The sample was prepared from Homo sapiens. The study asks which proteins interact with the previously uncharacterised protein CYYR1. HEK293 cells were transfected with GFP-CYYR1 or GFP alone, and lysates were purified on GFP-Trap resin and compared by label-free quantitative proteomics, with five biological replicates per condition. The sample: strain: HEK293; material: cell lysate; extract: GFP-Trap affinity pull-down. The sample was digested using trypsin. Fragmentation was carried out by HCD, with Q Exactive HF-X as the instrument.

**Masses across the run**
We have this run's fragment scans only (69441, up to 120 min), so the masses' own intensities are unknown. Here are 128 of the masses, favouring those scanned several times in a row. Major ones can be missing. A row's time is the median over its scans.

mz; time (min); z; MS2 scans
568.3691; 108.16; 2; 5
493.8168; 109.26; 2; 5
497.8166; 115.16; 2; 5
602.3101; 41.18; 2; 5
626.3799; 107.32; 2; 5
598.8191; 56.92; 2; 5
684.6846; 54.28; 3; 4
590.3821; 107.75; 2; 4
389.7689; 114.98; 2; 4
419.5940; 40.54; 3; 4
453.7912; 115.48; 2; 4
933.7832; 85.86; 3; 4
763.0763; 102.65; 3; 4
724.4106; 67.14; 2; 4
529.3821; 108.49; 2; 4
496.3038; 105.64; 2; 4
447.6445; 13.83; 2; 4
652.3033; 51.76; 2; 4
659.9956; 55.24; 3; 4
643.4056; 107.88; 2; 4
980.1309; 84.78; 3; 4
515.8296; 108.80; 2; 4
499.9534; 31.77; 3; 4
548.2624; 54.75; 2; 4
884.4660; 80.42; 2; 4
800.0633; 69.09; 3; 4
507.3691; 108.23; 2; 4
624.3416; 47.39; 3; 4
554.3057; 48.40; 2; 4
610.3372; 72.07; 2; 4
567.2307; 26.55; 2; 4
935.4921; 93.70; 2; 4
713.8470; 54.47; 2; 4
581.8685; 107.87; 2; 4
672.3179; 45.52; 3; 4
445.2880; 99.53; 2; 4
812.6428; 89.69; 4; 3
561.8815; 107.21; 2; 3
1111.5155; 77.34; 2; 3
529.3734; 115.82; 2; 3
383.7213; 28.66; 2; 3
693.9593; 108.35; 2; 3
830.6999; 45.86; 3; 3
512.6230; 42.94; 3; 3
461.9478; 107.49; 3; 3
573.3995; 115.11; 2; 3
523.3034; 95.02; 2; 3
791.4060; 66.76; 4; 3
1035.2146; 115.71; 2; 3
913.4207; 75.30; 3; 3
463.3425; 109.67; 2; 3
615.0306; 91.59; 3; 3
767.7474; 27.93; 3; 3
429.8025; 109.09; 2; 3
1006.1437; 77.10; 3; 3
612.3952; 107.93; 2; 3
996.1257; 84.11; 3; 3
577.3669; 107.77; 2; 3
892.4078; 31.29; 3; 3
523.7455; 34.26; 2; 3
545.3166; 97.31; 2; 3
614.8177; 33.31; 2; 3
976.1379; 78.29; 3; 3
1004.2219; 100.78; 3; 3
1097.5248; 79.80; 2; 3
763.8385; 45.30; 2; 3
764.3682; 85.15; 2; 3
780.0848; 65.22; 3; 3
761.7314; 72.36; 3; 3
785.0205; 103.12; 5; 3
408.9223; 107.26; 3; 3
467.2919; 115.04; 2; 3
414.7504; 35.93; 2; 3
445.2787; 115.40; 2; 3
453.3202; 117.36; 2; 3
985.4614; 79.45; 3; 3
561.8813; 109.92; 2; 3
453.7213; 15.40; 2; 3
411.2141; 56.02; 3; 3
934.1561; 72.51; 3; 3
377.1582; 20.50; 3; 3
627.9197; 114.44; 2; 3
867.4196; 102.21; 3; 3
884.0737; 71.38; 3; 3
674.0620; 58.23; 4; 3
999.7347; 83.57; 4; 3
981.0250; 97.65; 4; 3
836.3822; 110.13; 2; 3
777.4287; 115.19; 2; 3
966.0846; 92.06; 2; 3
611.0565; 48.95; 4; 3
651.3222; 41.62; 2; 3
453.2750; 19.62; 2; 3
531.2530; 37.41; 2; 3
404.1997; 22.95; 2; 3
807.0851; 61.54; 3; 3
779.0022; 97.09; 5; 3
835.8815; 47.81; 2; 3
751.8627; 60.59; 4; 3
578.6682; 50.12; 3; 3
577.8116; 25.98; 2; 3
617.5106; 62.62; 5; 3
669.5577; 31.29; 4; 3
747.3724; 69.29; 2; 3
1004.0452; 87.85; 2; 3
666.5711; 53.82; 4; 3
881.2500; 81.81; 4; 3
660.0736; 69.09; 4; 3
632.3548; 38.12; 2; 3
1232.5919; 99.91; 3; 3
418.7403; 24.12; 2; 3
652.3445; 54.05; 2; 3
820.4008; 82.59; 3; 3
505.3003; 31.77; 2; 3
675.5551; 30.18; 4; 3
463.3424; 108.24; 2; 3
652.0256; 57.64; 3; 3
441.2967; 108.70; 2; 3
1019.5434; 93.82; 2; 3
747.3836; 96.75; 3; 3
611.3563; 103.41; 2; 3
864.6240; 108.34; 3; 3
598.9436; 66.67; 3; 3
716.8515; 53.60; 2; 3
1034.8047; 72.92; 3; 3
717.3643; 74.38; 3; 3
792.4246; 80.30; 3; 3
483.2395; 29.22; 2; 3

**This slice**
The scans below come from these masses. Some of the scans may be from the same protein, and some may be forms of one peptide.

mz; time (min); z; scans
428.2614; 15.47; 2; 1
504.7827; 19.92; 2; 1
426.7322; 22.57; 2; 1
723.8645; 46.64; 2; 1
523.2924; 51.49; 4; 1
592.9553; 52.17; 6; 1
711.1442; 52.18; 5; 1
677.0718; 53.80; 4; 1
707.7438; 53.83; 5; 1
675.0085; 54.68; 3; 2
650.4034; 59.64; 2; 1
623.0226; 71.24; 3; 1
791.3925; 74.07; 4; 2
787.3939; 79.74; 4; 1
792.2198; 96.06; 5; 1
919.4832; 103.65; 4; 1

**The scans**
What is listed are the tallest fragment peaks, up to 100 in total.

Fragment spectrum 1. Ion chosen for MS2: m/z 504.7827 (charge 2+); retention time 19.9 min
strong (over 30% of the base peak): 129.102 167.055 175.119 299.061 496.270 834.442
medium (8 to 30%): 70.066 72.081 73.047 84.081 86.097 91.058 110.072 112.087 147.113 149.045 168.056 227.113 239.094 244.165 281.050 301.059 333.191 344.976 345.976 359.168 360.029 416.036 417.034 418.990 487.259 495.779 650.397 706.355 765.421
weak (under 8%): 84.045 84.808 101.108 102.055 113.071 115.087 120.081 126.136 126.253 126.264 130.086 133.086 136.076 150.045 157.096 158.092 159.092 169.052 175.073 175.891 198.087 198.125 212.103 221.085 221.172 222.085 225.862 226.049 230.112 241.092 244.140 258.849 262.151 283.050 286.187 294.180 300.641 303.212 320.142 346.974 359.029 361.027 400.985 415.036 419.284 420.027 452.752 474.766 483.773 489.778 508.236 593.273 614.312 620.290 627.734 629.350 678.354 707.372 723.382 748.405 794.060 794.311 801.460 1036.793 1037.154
Labelled peaks: y1 +R 175.119; y2 +K 303.212; y5 +SFL 650.397; y6 +D 765.421; b2 +SR 244.140; b3 +D 359.168; b5 +SF 593.273; b6 +L 706.355; b7 +K 834.442; y1-NH3 158.092; y2-NH3 286.187; y6-NH3 748.405; y7-NH3++ 452.752; b2-NH3 227.113; a6 678.354; precursor-H2O++ 495.779; precursor-NH3++ 496.270; immonium K-NH3 84.081; immonium L/I 86.097; immonium K 101.108; immonium R-NH3 112.087; immonium F 120.081
First choice: SRDSFLKR
ID confidence: confident, 98%
Competing matches: none found
Source protein: Large ribosomal subunit protein eL21 (RPL21, P46778)

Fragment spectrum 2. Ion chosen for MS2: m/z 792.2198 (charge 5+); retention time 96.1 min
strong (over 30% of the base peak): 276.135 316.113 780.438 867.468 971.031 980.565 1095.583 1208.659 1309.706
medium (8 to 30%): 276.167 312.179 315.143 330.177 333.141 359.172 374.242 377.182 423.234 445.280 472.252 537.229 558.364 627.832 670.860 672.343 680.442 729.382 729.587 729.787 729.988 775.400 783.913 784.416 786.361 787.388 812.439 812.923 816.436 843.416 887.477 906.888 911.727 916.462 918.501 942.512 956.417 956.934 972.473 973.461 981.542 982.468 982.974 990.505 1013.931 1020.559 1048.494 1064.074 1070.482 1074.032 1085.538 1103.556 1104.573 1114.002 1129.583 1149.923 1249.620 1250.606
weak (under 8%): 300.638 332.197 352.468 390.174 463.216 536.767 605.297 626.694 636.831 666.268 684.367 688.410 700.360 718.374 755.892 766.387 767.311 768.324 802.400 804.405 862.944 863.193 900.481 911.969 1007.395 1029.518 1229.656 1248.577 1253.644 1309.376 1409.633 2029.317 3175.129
Labelled peaks: y11 1253.644; y13++ +EK 755.892; y14++ +L 812.439; y16++ +FL 942.512; y17++ +G 971.031; y18++ +V 1020.559; y19++ +S 1064.074; y20++ +M 1129.583; y22++ +SL 1229.656; y32^5 729.382; b3 +GWA 315.143; y32^5 isotope 729.587; y32^5 2nd isotope 729.787; y32^5 3rd isotope 729.988
First choice: GWAPVFLDREQSISLMSVGFLLEKPDEAVVWRGPK
ID confidence: fairly confident, 90%
Competing matches: none found
Source protein: Cytosolic Fe-S cluster assembly factor NUBP2 (NUBP2, Q9Y5Y2)
Apparently also in the isolation window: LLFAIEETEGFGQE [z=2] - b3 374.242; b4 445.280; y5 537.229; b5 558.364; y6 666.268; y7 767.311; b10 1103.556

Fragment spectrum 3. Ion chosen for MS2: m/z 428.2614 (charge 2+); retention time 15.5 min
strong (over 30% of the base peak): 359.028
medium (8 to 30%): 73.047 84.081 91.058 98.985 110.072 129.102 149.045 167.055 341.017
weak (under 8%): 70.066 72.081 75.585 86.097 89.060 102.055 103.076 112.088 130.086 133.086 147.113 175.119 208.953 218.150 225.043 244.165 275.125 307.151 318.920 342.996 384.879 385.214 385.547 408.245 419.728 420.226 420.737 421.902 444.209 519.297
Labelled peaks: no assignments
First choice: no peptide assigned

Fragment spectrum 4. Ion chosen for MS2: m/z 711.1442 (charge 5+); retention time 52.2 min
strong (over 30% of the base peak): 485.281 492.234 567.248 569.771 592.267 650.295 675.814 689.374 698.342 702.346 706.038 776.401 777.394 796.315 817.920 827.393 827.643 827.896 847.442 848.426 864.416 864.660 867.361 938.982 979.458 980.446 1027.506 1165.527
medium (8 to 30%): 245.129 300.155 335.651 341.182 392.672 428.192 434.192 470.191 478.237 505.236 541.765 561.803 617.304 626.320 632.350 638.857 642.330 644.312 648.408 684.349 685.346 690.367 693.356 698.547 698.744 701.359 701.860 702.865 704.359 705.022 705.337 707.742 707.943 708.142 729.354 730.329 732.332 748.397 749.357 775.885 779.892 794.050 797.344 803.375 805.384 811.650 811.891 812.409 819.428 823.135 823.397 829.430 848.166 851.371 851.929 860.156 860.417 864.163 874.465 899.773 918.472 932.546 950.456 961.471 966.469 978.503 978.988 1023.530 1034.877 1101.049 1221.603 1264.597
Labelled peaks: y6 730.329; y7++ +H 434.192; y10++ +LSA 569.771; y12++ +PD 675.814; y13++ +F 749.357; b2 +PF 245.129; b6++ 335.651; b7++ +N 392.672; b8++ +A 428.192; b17+++ 642.330; b18++ +E 1027.506; b18+++ 685.346; b19++ +F 1101.049; b9-H2O 950.456; b13-NH3++ 748.397
First choice: PFSNSHNALKLRFPAEDEFPDLSAHNNHM(ox)AK as its M+1 isotope
ID confidence: leaning, 80%
Competing matches: none found
Source protein: Creatine kinase B-type (CKB, P12277), if the peptide is right

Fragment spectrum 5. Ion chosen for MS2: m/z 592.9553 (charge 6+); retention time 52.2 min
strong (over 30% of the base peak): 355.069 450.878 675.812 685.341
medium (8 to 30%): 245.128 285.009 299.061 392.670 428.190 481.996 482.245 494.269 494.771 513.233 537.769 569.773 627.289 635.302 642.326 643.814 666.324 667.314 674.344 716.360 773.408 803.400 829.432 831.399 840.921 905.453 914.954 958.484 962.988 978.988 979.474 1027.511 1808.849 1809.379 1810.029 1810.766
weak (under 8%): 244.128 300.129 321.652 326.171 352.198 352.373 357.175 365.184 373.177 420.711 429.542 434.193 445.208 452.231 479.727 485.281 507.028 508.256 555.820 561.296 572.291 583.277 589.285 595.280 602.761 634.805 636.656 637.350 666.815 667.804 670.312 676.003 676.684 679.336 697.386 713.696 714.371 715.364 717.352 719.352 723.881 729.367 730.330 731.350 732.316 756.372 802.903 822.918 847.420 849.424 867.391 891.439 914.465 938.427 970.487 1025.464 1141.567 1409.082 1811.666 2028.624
Labelled peaks: y3 +M(ox)AK 365.184; y6 +NNH 730.330; y7 +H 867.391; y7++ 434.193; y8 +A 938.427; y9 +S 1025.464; y9++ 513.233; y10++ +L 569.773; y11++ +D 627.289; y12++ +P 675.812; y12+++ 450.878; b2 +PF 245.128; b7++ 392.670; b8++ +A 428.190; b17++ 962.988; b17+++ 642.326; b18++ +E 1027.511; b18+++ 685.341; y5-NH3++ 300.129; y12-CH4SO++ 643.814; y12-H2O++ 666.815; PDL internal 326.171; FPAE internal 445.208; y12-H2O++ isotope 667.314
First choice: PFSNSHNALKLRFPAEDEFPDLSAHNNHM(ox)AK as its M+2 isotope
ID confidence: fairly confident, 90%
Competing matches: none found
Source protein: Creatine kinase B-type (CKB, P12277)

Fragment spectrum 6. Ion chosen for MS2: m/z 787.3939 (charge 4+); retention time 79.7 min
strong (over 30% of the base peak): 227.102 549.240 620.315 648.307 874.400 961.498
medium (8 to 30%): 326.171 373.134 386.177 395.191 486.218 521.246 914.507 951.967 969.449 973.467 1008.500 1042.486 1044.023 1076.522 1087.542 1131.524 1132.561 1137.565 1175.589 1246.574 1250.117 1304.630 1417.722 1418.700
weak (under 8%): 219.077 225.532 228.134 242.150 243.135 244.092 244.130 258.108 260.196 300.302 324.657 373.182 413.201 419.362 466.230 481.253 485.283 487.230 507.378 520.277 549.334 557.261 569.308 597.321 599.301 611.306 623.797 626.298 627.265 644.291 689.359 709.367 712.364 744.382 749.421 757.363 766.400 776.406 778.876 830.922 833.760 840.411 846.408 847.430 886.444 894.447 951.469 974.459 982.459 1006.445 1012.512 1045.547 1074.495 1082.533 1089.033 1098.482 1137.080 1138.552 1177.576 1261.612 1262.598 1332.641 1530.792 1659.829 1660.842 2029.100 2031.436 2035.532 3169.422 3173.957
Labelled peaks: y2 +LK 260.196; y4 +EM 520.277; y6 +TK 749.421; y8 +PD 961.498; y8++ 481.253; y9 +D 1076.522; y10 +V 1175.589; y11 +E 1304.630; y12 +I 1417.722; y12++ 709.367; y13 +I 1530.792; y14 +E 1659.829; y15++ +Q 894.447; y16++ +D 951.967; y17++ +L 1008.500; y18++ +A 1044.023; y19++ +S 1087.542; y20++ +V 1137.080; y22++ +PE 1250.117; y22+++ 833.760; b3 +RDN 386.177; b4 +Y 549.240; b5 +V 648.307; b5++ 324.657; b6++ +P 373.182; b7 +E 874.400; b8 +V 973.467; b8++ 487.230; b10 +SA 1131.524; y7-NH3 847.430; b9-H2O 1042.486; b10-H2O++ 557.261; a4 521.246; a5 620.315; a7 846.408; PE internal 227.102; EI internal 243.135; DQ internal 244.092; QE internal 258.108; VPE internal 326.171; DQE internal 373.134; PEVS internal 413.201; LDQE internal 486.218; PEVSAL internal 597.321; y14 isotope 1660.842
First choice: RDNYVPEVSALDQEIIEVDPDTKEMLK
ID confidence: confident, 99%
Competing matches: none found
Source protein: Small ribosomal subunit protein eS17 (RPS17, P08708)
Apparently also in the isolation window: VAAAESMPLLLECAR [z=2] - b3 242.150; y8 914.507; y9 1045.547; y11 1261.612

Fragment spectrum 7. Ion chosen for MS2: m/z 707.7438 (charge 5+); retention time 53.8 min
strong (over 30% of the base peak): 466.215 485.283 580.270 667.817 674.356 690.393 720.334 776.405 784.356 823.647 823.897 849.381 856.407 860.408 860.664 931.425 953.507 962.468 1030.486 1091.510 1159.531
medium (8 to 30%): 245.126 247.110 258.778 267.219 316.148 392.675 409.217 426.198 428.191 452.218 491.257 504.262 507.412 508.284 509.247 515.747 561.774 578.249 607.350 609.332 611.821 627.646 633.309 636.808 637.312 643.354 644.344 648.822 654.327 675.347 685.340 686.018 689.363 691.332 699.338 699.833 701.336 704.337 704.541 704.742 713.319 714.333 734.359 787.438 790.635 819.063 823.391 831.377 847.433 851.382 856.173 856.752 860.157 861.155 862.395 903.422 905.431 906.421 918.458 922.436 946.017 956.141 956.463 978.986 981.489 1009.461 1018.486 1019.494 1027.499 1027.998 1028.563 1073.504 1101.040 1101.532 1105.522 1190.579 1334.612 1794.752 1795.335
Labelled peaks: y6 714.333; y7 +H 851.382; y7++ 426.198; y8 +A 922.436; y9 +S 1009.461; y10++ +L 561.774; y12 +PD 1334.612; y12++ 667.817; y22+++ 856.407; y27+++ 1030.486; b2 +PF 245.126; b7++ 392.675; b8++ +A 428.191; b18++ 1027.499; b18+++ 685.340; b19++ +F 1101.040; b19+++ 734.359; y10-NH3 1105.522; b12-H2O++ 674.356; b18-H2O++ 1018.486; precursor-NH3^5 704.337; precursor-NH3^5 isotope 704.541; precursor-NH3^5 2nd isotope 704.742; b18++ isotope 1027.998; b19++ isotope 1101.532
First choice: PFSNSHNALKLRFPAEDEFPDLSAHNNHMAK
ID confidence: fairly confident, 90%
Competing matches: none found
Source protein: Creatine kinase B-type (CKB, P12277)

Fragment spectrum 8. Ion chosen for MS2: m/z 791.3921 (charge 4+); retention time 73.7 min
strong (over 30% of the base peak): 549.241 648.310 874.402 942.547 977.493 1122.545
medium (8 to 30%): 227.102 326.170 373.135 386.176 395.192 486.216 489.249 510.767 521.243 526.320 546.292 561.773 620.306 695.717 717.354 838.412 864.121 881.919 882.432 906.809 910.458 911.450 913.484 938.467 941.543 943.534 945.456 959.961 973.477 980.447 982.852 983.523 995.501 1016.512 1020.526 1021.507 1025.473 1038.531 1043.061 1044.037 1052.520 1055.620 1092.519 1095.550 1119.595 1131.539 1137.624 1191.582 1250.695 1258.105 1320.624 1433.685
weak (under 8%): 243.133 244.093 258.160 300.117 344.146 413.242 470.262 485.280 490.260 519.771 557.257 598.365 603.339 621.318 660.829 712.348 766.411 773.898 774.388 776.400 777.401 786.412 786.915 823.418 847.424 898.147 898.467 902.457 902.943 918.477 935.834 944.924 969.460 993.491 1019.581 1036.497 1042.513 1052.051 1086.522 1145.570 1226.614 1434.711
Compared with scan 6, the neutral mass is about 15.99 Da heavier. Recurring here: scan 6's b3, b4, b5, b7, b8 and b10. Moved by the same mass, divided by the ion's charge: scan 6's y8 to 977.493, y8++ to 489.249, y9 to 1092.519, y10 to 1191.582, y11 to 1320.624.
Labelled peaks: y8 977.493; y8++ 489.249; y9 +D 1092.519; y10 +V 1191.582; y11 +E 1320.624; y11++ 660.829; y12++ +I 717.354; y13++ +I 773.898; y14++ +E 838.412; y15++ +Q 902.457; y16++ +D 959.961; y17++ +L 1016.512; y19++ +SA 1095.550; y22++ +PEV 1258.105; b3 +RDN 386.176; b4 +Y 549.241; b5 +V 648.310; b7 +PE 874.402; b8 +V 973.477; b10 +SA 1131.539; y19-H2O++ 1086.522; b9-H2O 1042.513; b11-H2O 1226.614; a4 521.243; VPE internal 326.170; EVD internal 344.146; DQE internal 373.135; LDQE internal 486.216
First choice: RDNYVPEVSALDQEIIEVDPDTKEM(ox)LK
ID confidence: confident, 99%
Competing matches: none found
Source protein: Small ribosomal subunit protein eS17 (RPS17, P08708)

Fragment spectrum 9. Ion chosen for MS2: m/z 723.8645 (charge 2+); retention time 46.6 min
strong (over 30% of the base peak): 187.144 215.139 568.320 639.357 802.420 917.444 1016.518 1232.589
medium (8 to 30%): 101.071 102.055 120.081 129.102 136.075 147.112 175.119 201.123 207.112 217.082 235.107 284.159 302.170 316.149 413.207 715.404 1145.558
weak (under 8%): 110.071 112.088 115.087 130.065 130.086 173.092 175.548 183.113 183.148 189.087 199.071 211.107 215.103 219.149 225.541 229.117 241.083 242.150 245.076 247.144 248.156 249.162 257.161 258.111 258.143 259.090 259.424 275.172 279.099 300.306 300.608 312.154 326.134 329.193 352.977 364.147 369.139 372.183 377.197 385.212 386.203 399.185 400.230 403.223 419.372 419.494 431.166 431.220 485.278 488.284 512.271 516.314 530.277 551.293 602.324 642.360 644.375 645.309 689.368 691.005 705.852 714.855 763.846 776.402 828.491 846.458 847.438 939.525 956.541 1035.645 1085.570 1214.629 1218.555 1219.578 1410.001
Labelled peaks: y1 +R 175.119; y4 +GPA 400.230; y6 +PA 568.320; y7 +A 639.357; y8 +Y 802.420; y9 +D 917.444; y10 +V 1016.518; y11 +E 1145.558; y12 +S 1232.589; b2 +TL 215.139; b3 +S 302.170; b5 +EV 530.277; b6 +D 645.309; y6-NH3 551.293; b3-H2O 284.159; b4-H2O 413.207; b5-H2O 512.271; a2 187.144; precursor-H2O++ 714.855; LS-H2O internal 183.113; SE-CO internal 189.087; SE-H2O internal 199.071; LS internal 201.123; YA-CO internal 207.112; EV-H2O internal 211.107; VD internal 215.103; SE internal 217.082; EV internal 229.117; YA internal 235.107; DY internal 279.099; SEV internal 316.149; immonium E 102.055; immonium R-NH3 112.088; immonium Y 136.075
First choice: TLSEVDYAPAGPAR
ID confidence: confident, 99%
Competing matches: none found
Source protein: Phosphatidylinositol 3,4,5-trisphosphate 5-phosphatase 2 (INPPL1, O15357)

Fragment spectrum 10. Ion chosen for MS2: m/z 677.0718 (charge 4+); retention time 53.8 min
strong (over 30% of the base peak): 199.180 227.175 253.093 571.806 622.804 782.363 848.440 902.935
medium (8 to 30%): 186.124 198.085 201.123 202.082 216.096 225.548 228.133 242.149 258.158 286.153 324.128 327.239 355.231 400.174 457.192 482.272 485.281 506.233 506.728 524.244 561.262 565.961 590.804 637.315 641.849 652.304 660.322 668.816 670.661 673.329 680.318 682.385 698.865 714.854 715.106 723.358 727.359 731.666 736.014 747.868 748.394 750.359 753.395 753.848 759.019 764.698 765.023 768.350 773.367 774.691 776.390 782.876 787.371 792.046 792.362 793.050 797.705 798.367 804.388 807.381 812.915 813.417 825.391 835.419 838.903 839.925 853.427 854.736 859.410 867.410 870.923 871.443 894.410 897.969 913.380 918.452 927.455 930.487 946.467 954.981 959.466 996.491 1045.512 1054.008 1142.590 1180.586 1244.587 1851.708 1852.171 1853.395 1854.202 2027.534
Labelled peaks: no assignments
First choice: unassigned

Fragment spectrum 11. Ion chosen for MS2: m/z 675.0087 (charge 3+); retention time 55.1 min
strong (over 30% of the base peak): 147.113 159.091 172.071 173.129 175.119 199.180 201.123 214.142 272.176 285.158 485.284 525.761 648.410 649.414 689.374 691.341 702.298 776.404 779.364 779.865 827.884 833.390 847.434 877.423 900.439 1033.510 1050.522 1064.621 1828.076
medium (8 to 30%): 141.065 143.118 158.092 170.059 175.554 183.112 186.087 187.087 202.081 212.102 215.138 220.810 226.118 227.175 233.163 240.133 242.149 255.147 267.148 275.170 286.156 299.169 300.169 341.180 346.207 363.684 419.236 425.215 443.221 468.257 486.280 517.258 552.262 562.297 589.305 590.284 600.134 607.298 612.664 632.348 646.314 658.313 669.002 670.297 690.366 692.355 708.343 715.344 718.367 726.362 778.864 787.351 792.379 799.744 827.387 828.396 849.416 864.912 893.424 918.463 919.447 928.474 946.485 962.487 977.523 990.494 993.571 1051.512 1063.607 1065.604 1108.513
Labelled peaks: y1 +K 147.113; y3 +GA 275.170; y4 +A 346.207; y6 +DE 590.284; y7 +K 718.367; y8 +D 833.390; y9 +I 946.485; y10 +S 1033.510; y10++ 517.258; b2 +ER 286.156; b4 +LY 562.297; b5 +E 691.341; b6 +W 877.423; b7 +I 990.494; y2-NH3 201.123; y9-H2O 928.474; precursor-H2O+++ 669.002; immonium W 159.091
First choice: ERLYEWISIDKDEAGAK
ID confidence: confident, 99%
Competing matches: none found
Source protein: Phosphatidylinositol 3,4,5-trisphosphate 5-phosphatase 2 (INPPL1, O15357)

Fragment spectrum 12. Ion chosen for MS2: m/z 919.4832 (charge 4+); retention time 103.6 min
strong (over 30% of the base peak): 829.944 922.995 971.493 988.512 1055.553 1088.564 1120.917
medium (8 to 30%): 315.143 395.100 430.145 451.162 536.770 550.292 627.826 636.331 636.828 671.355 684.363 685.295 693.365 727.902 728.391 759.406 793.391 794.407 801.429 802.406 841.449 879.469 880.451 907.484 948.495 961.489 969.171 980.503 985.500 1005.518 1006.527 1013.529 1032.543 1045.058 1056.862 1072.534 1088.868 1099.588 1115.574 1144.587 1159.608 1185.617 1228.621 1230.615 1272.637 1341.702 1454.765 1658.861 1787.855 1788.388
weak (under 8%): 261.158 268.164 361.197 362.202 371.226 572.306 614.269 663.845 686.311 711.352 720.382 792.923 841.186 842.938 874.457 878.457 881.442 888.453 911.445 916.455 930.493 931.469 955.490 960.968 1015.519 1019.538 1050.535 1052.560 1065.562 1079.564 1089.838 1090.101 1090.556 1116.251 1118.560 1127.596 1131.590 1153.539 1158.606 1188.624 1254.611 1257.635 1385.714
Relative to scan 2, this peptide measures about 282.16 Da lighter. Recurring here: that scan's b3. Shifted by that mass, divided by the ion's charge: scan 2's y11 to 971.493 (y8 here), y14++ to 671.355 (y11++ here), y16++ to 801.429 (y13++ here), y17++ to 829.944 (y14++ here), y18++ to 879.469 (y15++ here).
Labelled peaks: y2 +WR 361.197; y6 759.406; y7 +D 874.457; y8 +P 971.493; y9 +K 1099.588; y9++ 550.292; y10 +E 1228.621; y11 +L 1341.702; y11++ 671.355; y12 +L 1454.765; y12++ 727.902; y13++ +F 801.429; y14 +G 1658.861; y14++ 829.944; y15++ +V 879.469; y16++ +S 922.995; y17++ +M 988.512; y18++ +L 1045.058; y19++ +S 1088.564; y21++ +SI 1188.624; y23+++ +EQ 878.457; y24+++ +R 930.493; y26+++ +LD 1006.527; y27+++ +F 1055.553; y29+++ +PV 1120.917; y30+++ +A 1144.587; b3 +GWA 315.143; b29+++ 1072.534; y13-NH3++ 792.923; y19-H2O++ 1079.564; b15-H2O++ 841.449; b21-H2O++ 1158.606; FL internal 261.158; APV internal 268.164; LEK internal 371.226; PVFLD internal 572.306
First choice: GWAPVFLDREQSISLMSVGFLLEKPDEAVVWR
ID confidence: confident, 99%
Competing matches: none found
Source protein: Cytosolic Fe-S cluster assembly factor NUBP2 (NUBP2, Q9Y5Y2)

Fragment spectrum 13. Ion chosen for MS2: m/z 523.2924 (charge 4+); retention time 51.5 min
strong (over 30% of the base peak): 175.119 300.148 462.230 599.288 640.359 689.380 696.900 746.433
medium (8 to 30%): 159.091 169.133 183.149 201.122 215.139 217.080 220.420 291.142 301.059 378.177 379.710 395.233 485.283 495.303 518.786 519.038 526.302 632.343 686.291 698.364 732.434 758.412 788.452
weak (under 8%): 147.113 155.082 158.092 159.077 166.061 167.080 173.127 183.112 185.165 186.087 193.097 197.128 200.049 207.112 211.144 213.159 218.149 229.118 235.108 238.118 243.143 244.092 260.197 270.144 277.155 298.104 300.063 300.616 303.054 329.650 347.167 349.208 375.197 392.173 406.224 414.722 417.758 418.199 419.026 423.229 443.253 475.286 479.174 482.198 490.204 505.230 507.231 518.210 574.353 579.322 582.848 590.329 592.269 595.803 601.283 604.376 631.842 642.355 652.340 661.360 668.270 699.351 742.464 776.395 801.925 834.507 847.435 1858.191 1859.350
Labelled peaks: y1 +R 175.119; y3 +AE 375.197; y4 +S 462.230; y5 +H 599.288; y5++ 300.148; y7++ +LV 406.224; b6++ 349.208; b10++ 526.302; b11++ +L 582.848; b12++ +D 640.359; b13++ +L 696.900; b14++ +V 746.433; y1-NH3 158.092; y5-H2O++ 291.142; b12-NH3++ 631.842; precursor-H2O++++ 518.786; precursor-NH3++++ 519.038; SA internal 159.077; VL-CO internal 185.165; LD-CO internal 201.122; VL internal 213.159; LD internal 229.118
First choice: RLEAARPSAVLDLVHSAER
ID confidence: confident, 99%
Competing matches: none found
Source protein: Cytoplasmic tRNA 2-thiolation protein 1 (CTU1, Q7Z7A3)

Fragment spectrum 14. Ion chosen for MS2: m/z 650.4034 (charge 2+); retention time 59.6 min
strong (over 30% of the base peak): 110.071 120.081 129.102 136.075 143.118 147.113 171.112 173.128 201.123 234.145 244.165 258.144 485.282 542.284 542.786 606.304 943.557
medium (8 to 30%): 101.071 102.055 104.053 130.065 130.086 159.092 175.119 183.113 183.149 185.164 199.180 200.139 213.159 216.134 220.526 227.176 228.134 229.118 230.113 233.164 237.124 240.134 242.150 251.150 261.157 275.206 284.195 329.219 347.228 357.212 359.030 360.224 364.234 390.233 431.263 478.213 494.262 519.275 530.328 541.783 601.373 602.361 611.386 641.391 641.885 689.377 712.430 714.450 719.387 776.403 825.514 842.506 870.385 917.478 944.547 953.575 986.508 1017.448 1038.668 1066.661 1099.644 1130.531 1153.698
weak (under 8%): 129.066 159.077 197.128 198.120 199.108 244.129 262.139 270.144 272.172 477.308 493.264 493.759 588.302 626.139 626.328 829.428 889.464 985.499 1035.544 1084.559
Labelled peaks: y1 +K 147.113; y2 +S 234.145; y3 +L 347.228; b5 611.386; b6 +T 712.430; b7 +L 825.514; b8 +Q 953.575; b9 +L 1066.661; b10 +S 1153.698; y1-H2O 129.102; y1-NH3 130.086; y2-H2O 216.134; y3-H2O 329.219; a9 1038.668; precursor-H2O++ 641.391; precursor-NH3++ 641.885; immonium Q 101.071
First choice: RLLLDTLQLSK
ID confidence: fairly confident, 90%
Competing matches: none found
Source protein: Phosphatidylinositol 3,4,5-trisphosphate 5-phosphatase 2 (INPPL1, O15357)

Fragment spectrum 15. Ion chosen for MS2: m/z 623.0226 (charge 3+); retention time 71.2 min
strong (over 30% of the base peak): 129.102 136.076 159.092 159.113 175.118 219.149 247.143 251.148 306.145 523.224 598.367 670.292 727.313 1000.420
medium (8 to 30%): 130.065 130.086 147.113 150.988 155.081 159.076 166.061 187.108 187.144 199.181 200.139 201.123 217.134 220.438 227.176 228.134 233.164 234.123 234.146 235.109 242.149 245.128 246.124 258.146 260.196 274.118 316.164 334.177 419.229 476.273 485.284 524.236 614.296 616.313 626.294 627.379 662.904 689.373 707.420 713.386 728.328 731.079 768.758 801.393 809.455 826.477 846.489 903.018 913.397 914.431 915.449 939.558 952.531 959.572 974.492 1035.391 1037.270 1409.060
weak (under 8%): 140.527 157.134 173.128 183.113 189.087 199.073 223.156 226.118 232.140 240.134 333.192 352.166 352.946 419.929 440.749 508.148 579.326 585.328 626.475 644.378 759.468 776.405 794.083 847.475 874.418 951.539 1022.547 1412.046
Labelled peaks: y1 +K 147.113; y2 +S 234.146; y7 759.468; y8 +S 846.489; y9 +L 959.572; y16+++ 585.328; b2 +LH 251.148; y1-H2O 129.102; y1-NH3 130.086; a2 223.156
First choice: LHSEVDKVLSGLEILSK
ID confidence: leaning, 70%
Competing matches: none found
Source protein: Phosphatidylinositol 3,4,5-trisphosphate 5-phosphatase 2 (INPPL1, O15357), if the peptide is right

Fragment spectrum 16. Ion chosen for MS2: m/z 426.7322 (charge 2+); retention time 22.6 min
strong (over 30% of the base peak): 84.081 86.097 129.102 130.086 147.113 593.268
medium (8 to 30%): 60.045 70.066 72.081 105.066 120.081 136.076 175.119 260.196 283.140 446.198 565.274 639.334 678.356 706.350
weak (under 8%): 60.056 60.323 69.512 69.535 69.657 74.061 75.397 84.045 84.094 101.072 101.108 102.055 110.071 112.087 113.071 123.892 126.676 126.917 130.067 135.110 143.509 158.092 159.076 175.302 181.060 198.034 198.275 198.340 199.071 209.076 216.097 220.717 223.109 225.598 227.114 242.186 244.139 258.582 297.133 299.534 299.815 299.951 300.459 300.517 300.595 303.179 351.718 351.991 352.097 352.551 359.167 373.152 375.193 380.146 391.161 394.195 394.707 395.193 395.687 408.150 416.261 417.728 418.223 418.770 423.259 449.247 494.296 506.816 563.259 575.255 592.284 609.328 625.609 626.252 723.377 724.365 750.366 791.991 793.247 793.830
Compared with scan 1, the neutral mass is about 156.10 Da lighter. Recurring here: that scan's b2, b3, b5 and b6. Moved by the same mass: that scan's y2 to 147.113 (y1 here), y5 to 494.296 (y4 here), y6 to 609.328 (y5 here).
Labelled peaks: y1 +K 147.113; y2 +L 260.196; y4 +SF 494.296; y5 +D 609.328; b2 +SR 244.139; b3 +D 359.167; b4 +S 446.198; b5 +F 593.268; b5++ 297.133; b6 +L 706.350; y1-H2O 129.102; y1-NH3 130.086; y2-H2O 242.186; b2-NH3 227.114; b5-H2O 575.255; a1 60.045; a5 565.274; a6 678.356; precursor-H2O++ 417.728; precursor-NH3++ 418.223; immonium K-NH3 84.081; immonium L/I 86.097; immonium K 101.108; immonium R-NH3 112.087; immonium F 120.081
First choice: SRDSFLK
ID confidence: confident, 98%
Competing matches: none found
Source protein: Large ribosomal subunit protein eL21 (RPL21, P46778) (or a close relative)

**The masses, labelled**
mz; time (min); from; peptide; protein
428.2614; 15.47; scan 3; unknown; -
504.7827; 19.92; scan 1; SRDSFLKR; RPL21
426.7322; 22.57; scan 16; SRDSFLK; RPL21 (or a close relative)
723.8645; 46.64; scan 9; TLSEVDYAPAGPAR; INPPL1
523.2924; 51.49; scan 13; RLEAARPSAVLDLVHSAER; CTU1
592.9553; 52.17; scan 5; PFSNSHNALKLRFPAEDEFPDLSAHNNHM(ox)AK as its M+2 isotope; CKB
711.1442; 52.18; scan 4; PFSNSHNALKLRFPAEDEFPDLSAHNNHM(ox)AK as its M+1 isotope (uncertain); CKB, if the peptide is right
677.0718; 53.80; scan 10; unknown; -
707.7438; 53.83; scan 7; PFSNSHNALKLRFPAEDEFPDLSAHNNHMAK; CKB
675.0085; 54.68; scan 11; ERLYEWISIDKDEAGAK; INPPL1
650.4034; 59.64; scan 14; RLLLDTLQLSK; INPPL1
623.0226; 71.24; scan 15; LHSEVDKVLSGLEILSK (uncertain); INPPL1, if the peptide is right
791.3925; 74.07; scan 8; RDNYVPEVSALDQEIIEVDPDTKEM(ox)LK; RPS17
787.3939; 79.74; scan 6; RDNYVPEVSALDQEIIEVDPDTKEMLK; RPS17
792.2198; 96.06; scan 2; GWAPVFLDREQSISLMSVGFLLEKPDEAVVWRGPK; NUBP2
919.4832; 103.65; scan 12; GWAPVFLDREQSISLMSVGFLLEKPDEAVVWR; NUBP2

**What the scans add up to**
- Scans 1 and 16: 2 peptides of Large ribosomal subunit protein eL21 (RPL21, P46778). These scans cover residues 101-108 of its 160 residues. 1 of the peptides could also come from a close relative.
- Scans 2 and 12: 2 peptides of Cytosolic Fe-S cluster assembly factor NUBP2 (NUBP2, Q9Y5Y2). These scans cover residues 75-109 of its 271 residues.
- Scans 9, 11 and 14: 3 peptides of Phosphatidylinositol 3,4,5-trisphosphate 5-phosphatase 2 (INPPL1, O15357). These scans cover residues 883-899, 1129-1142 and 1248-1258 of its 1258 residues. Scan 15 may belong here too.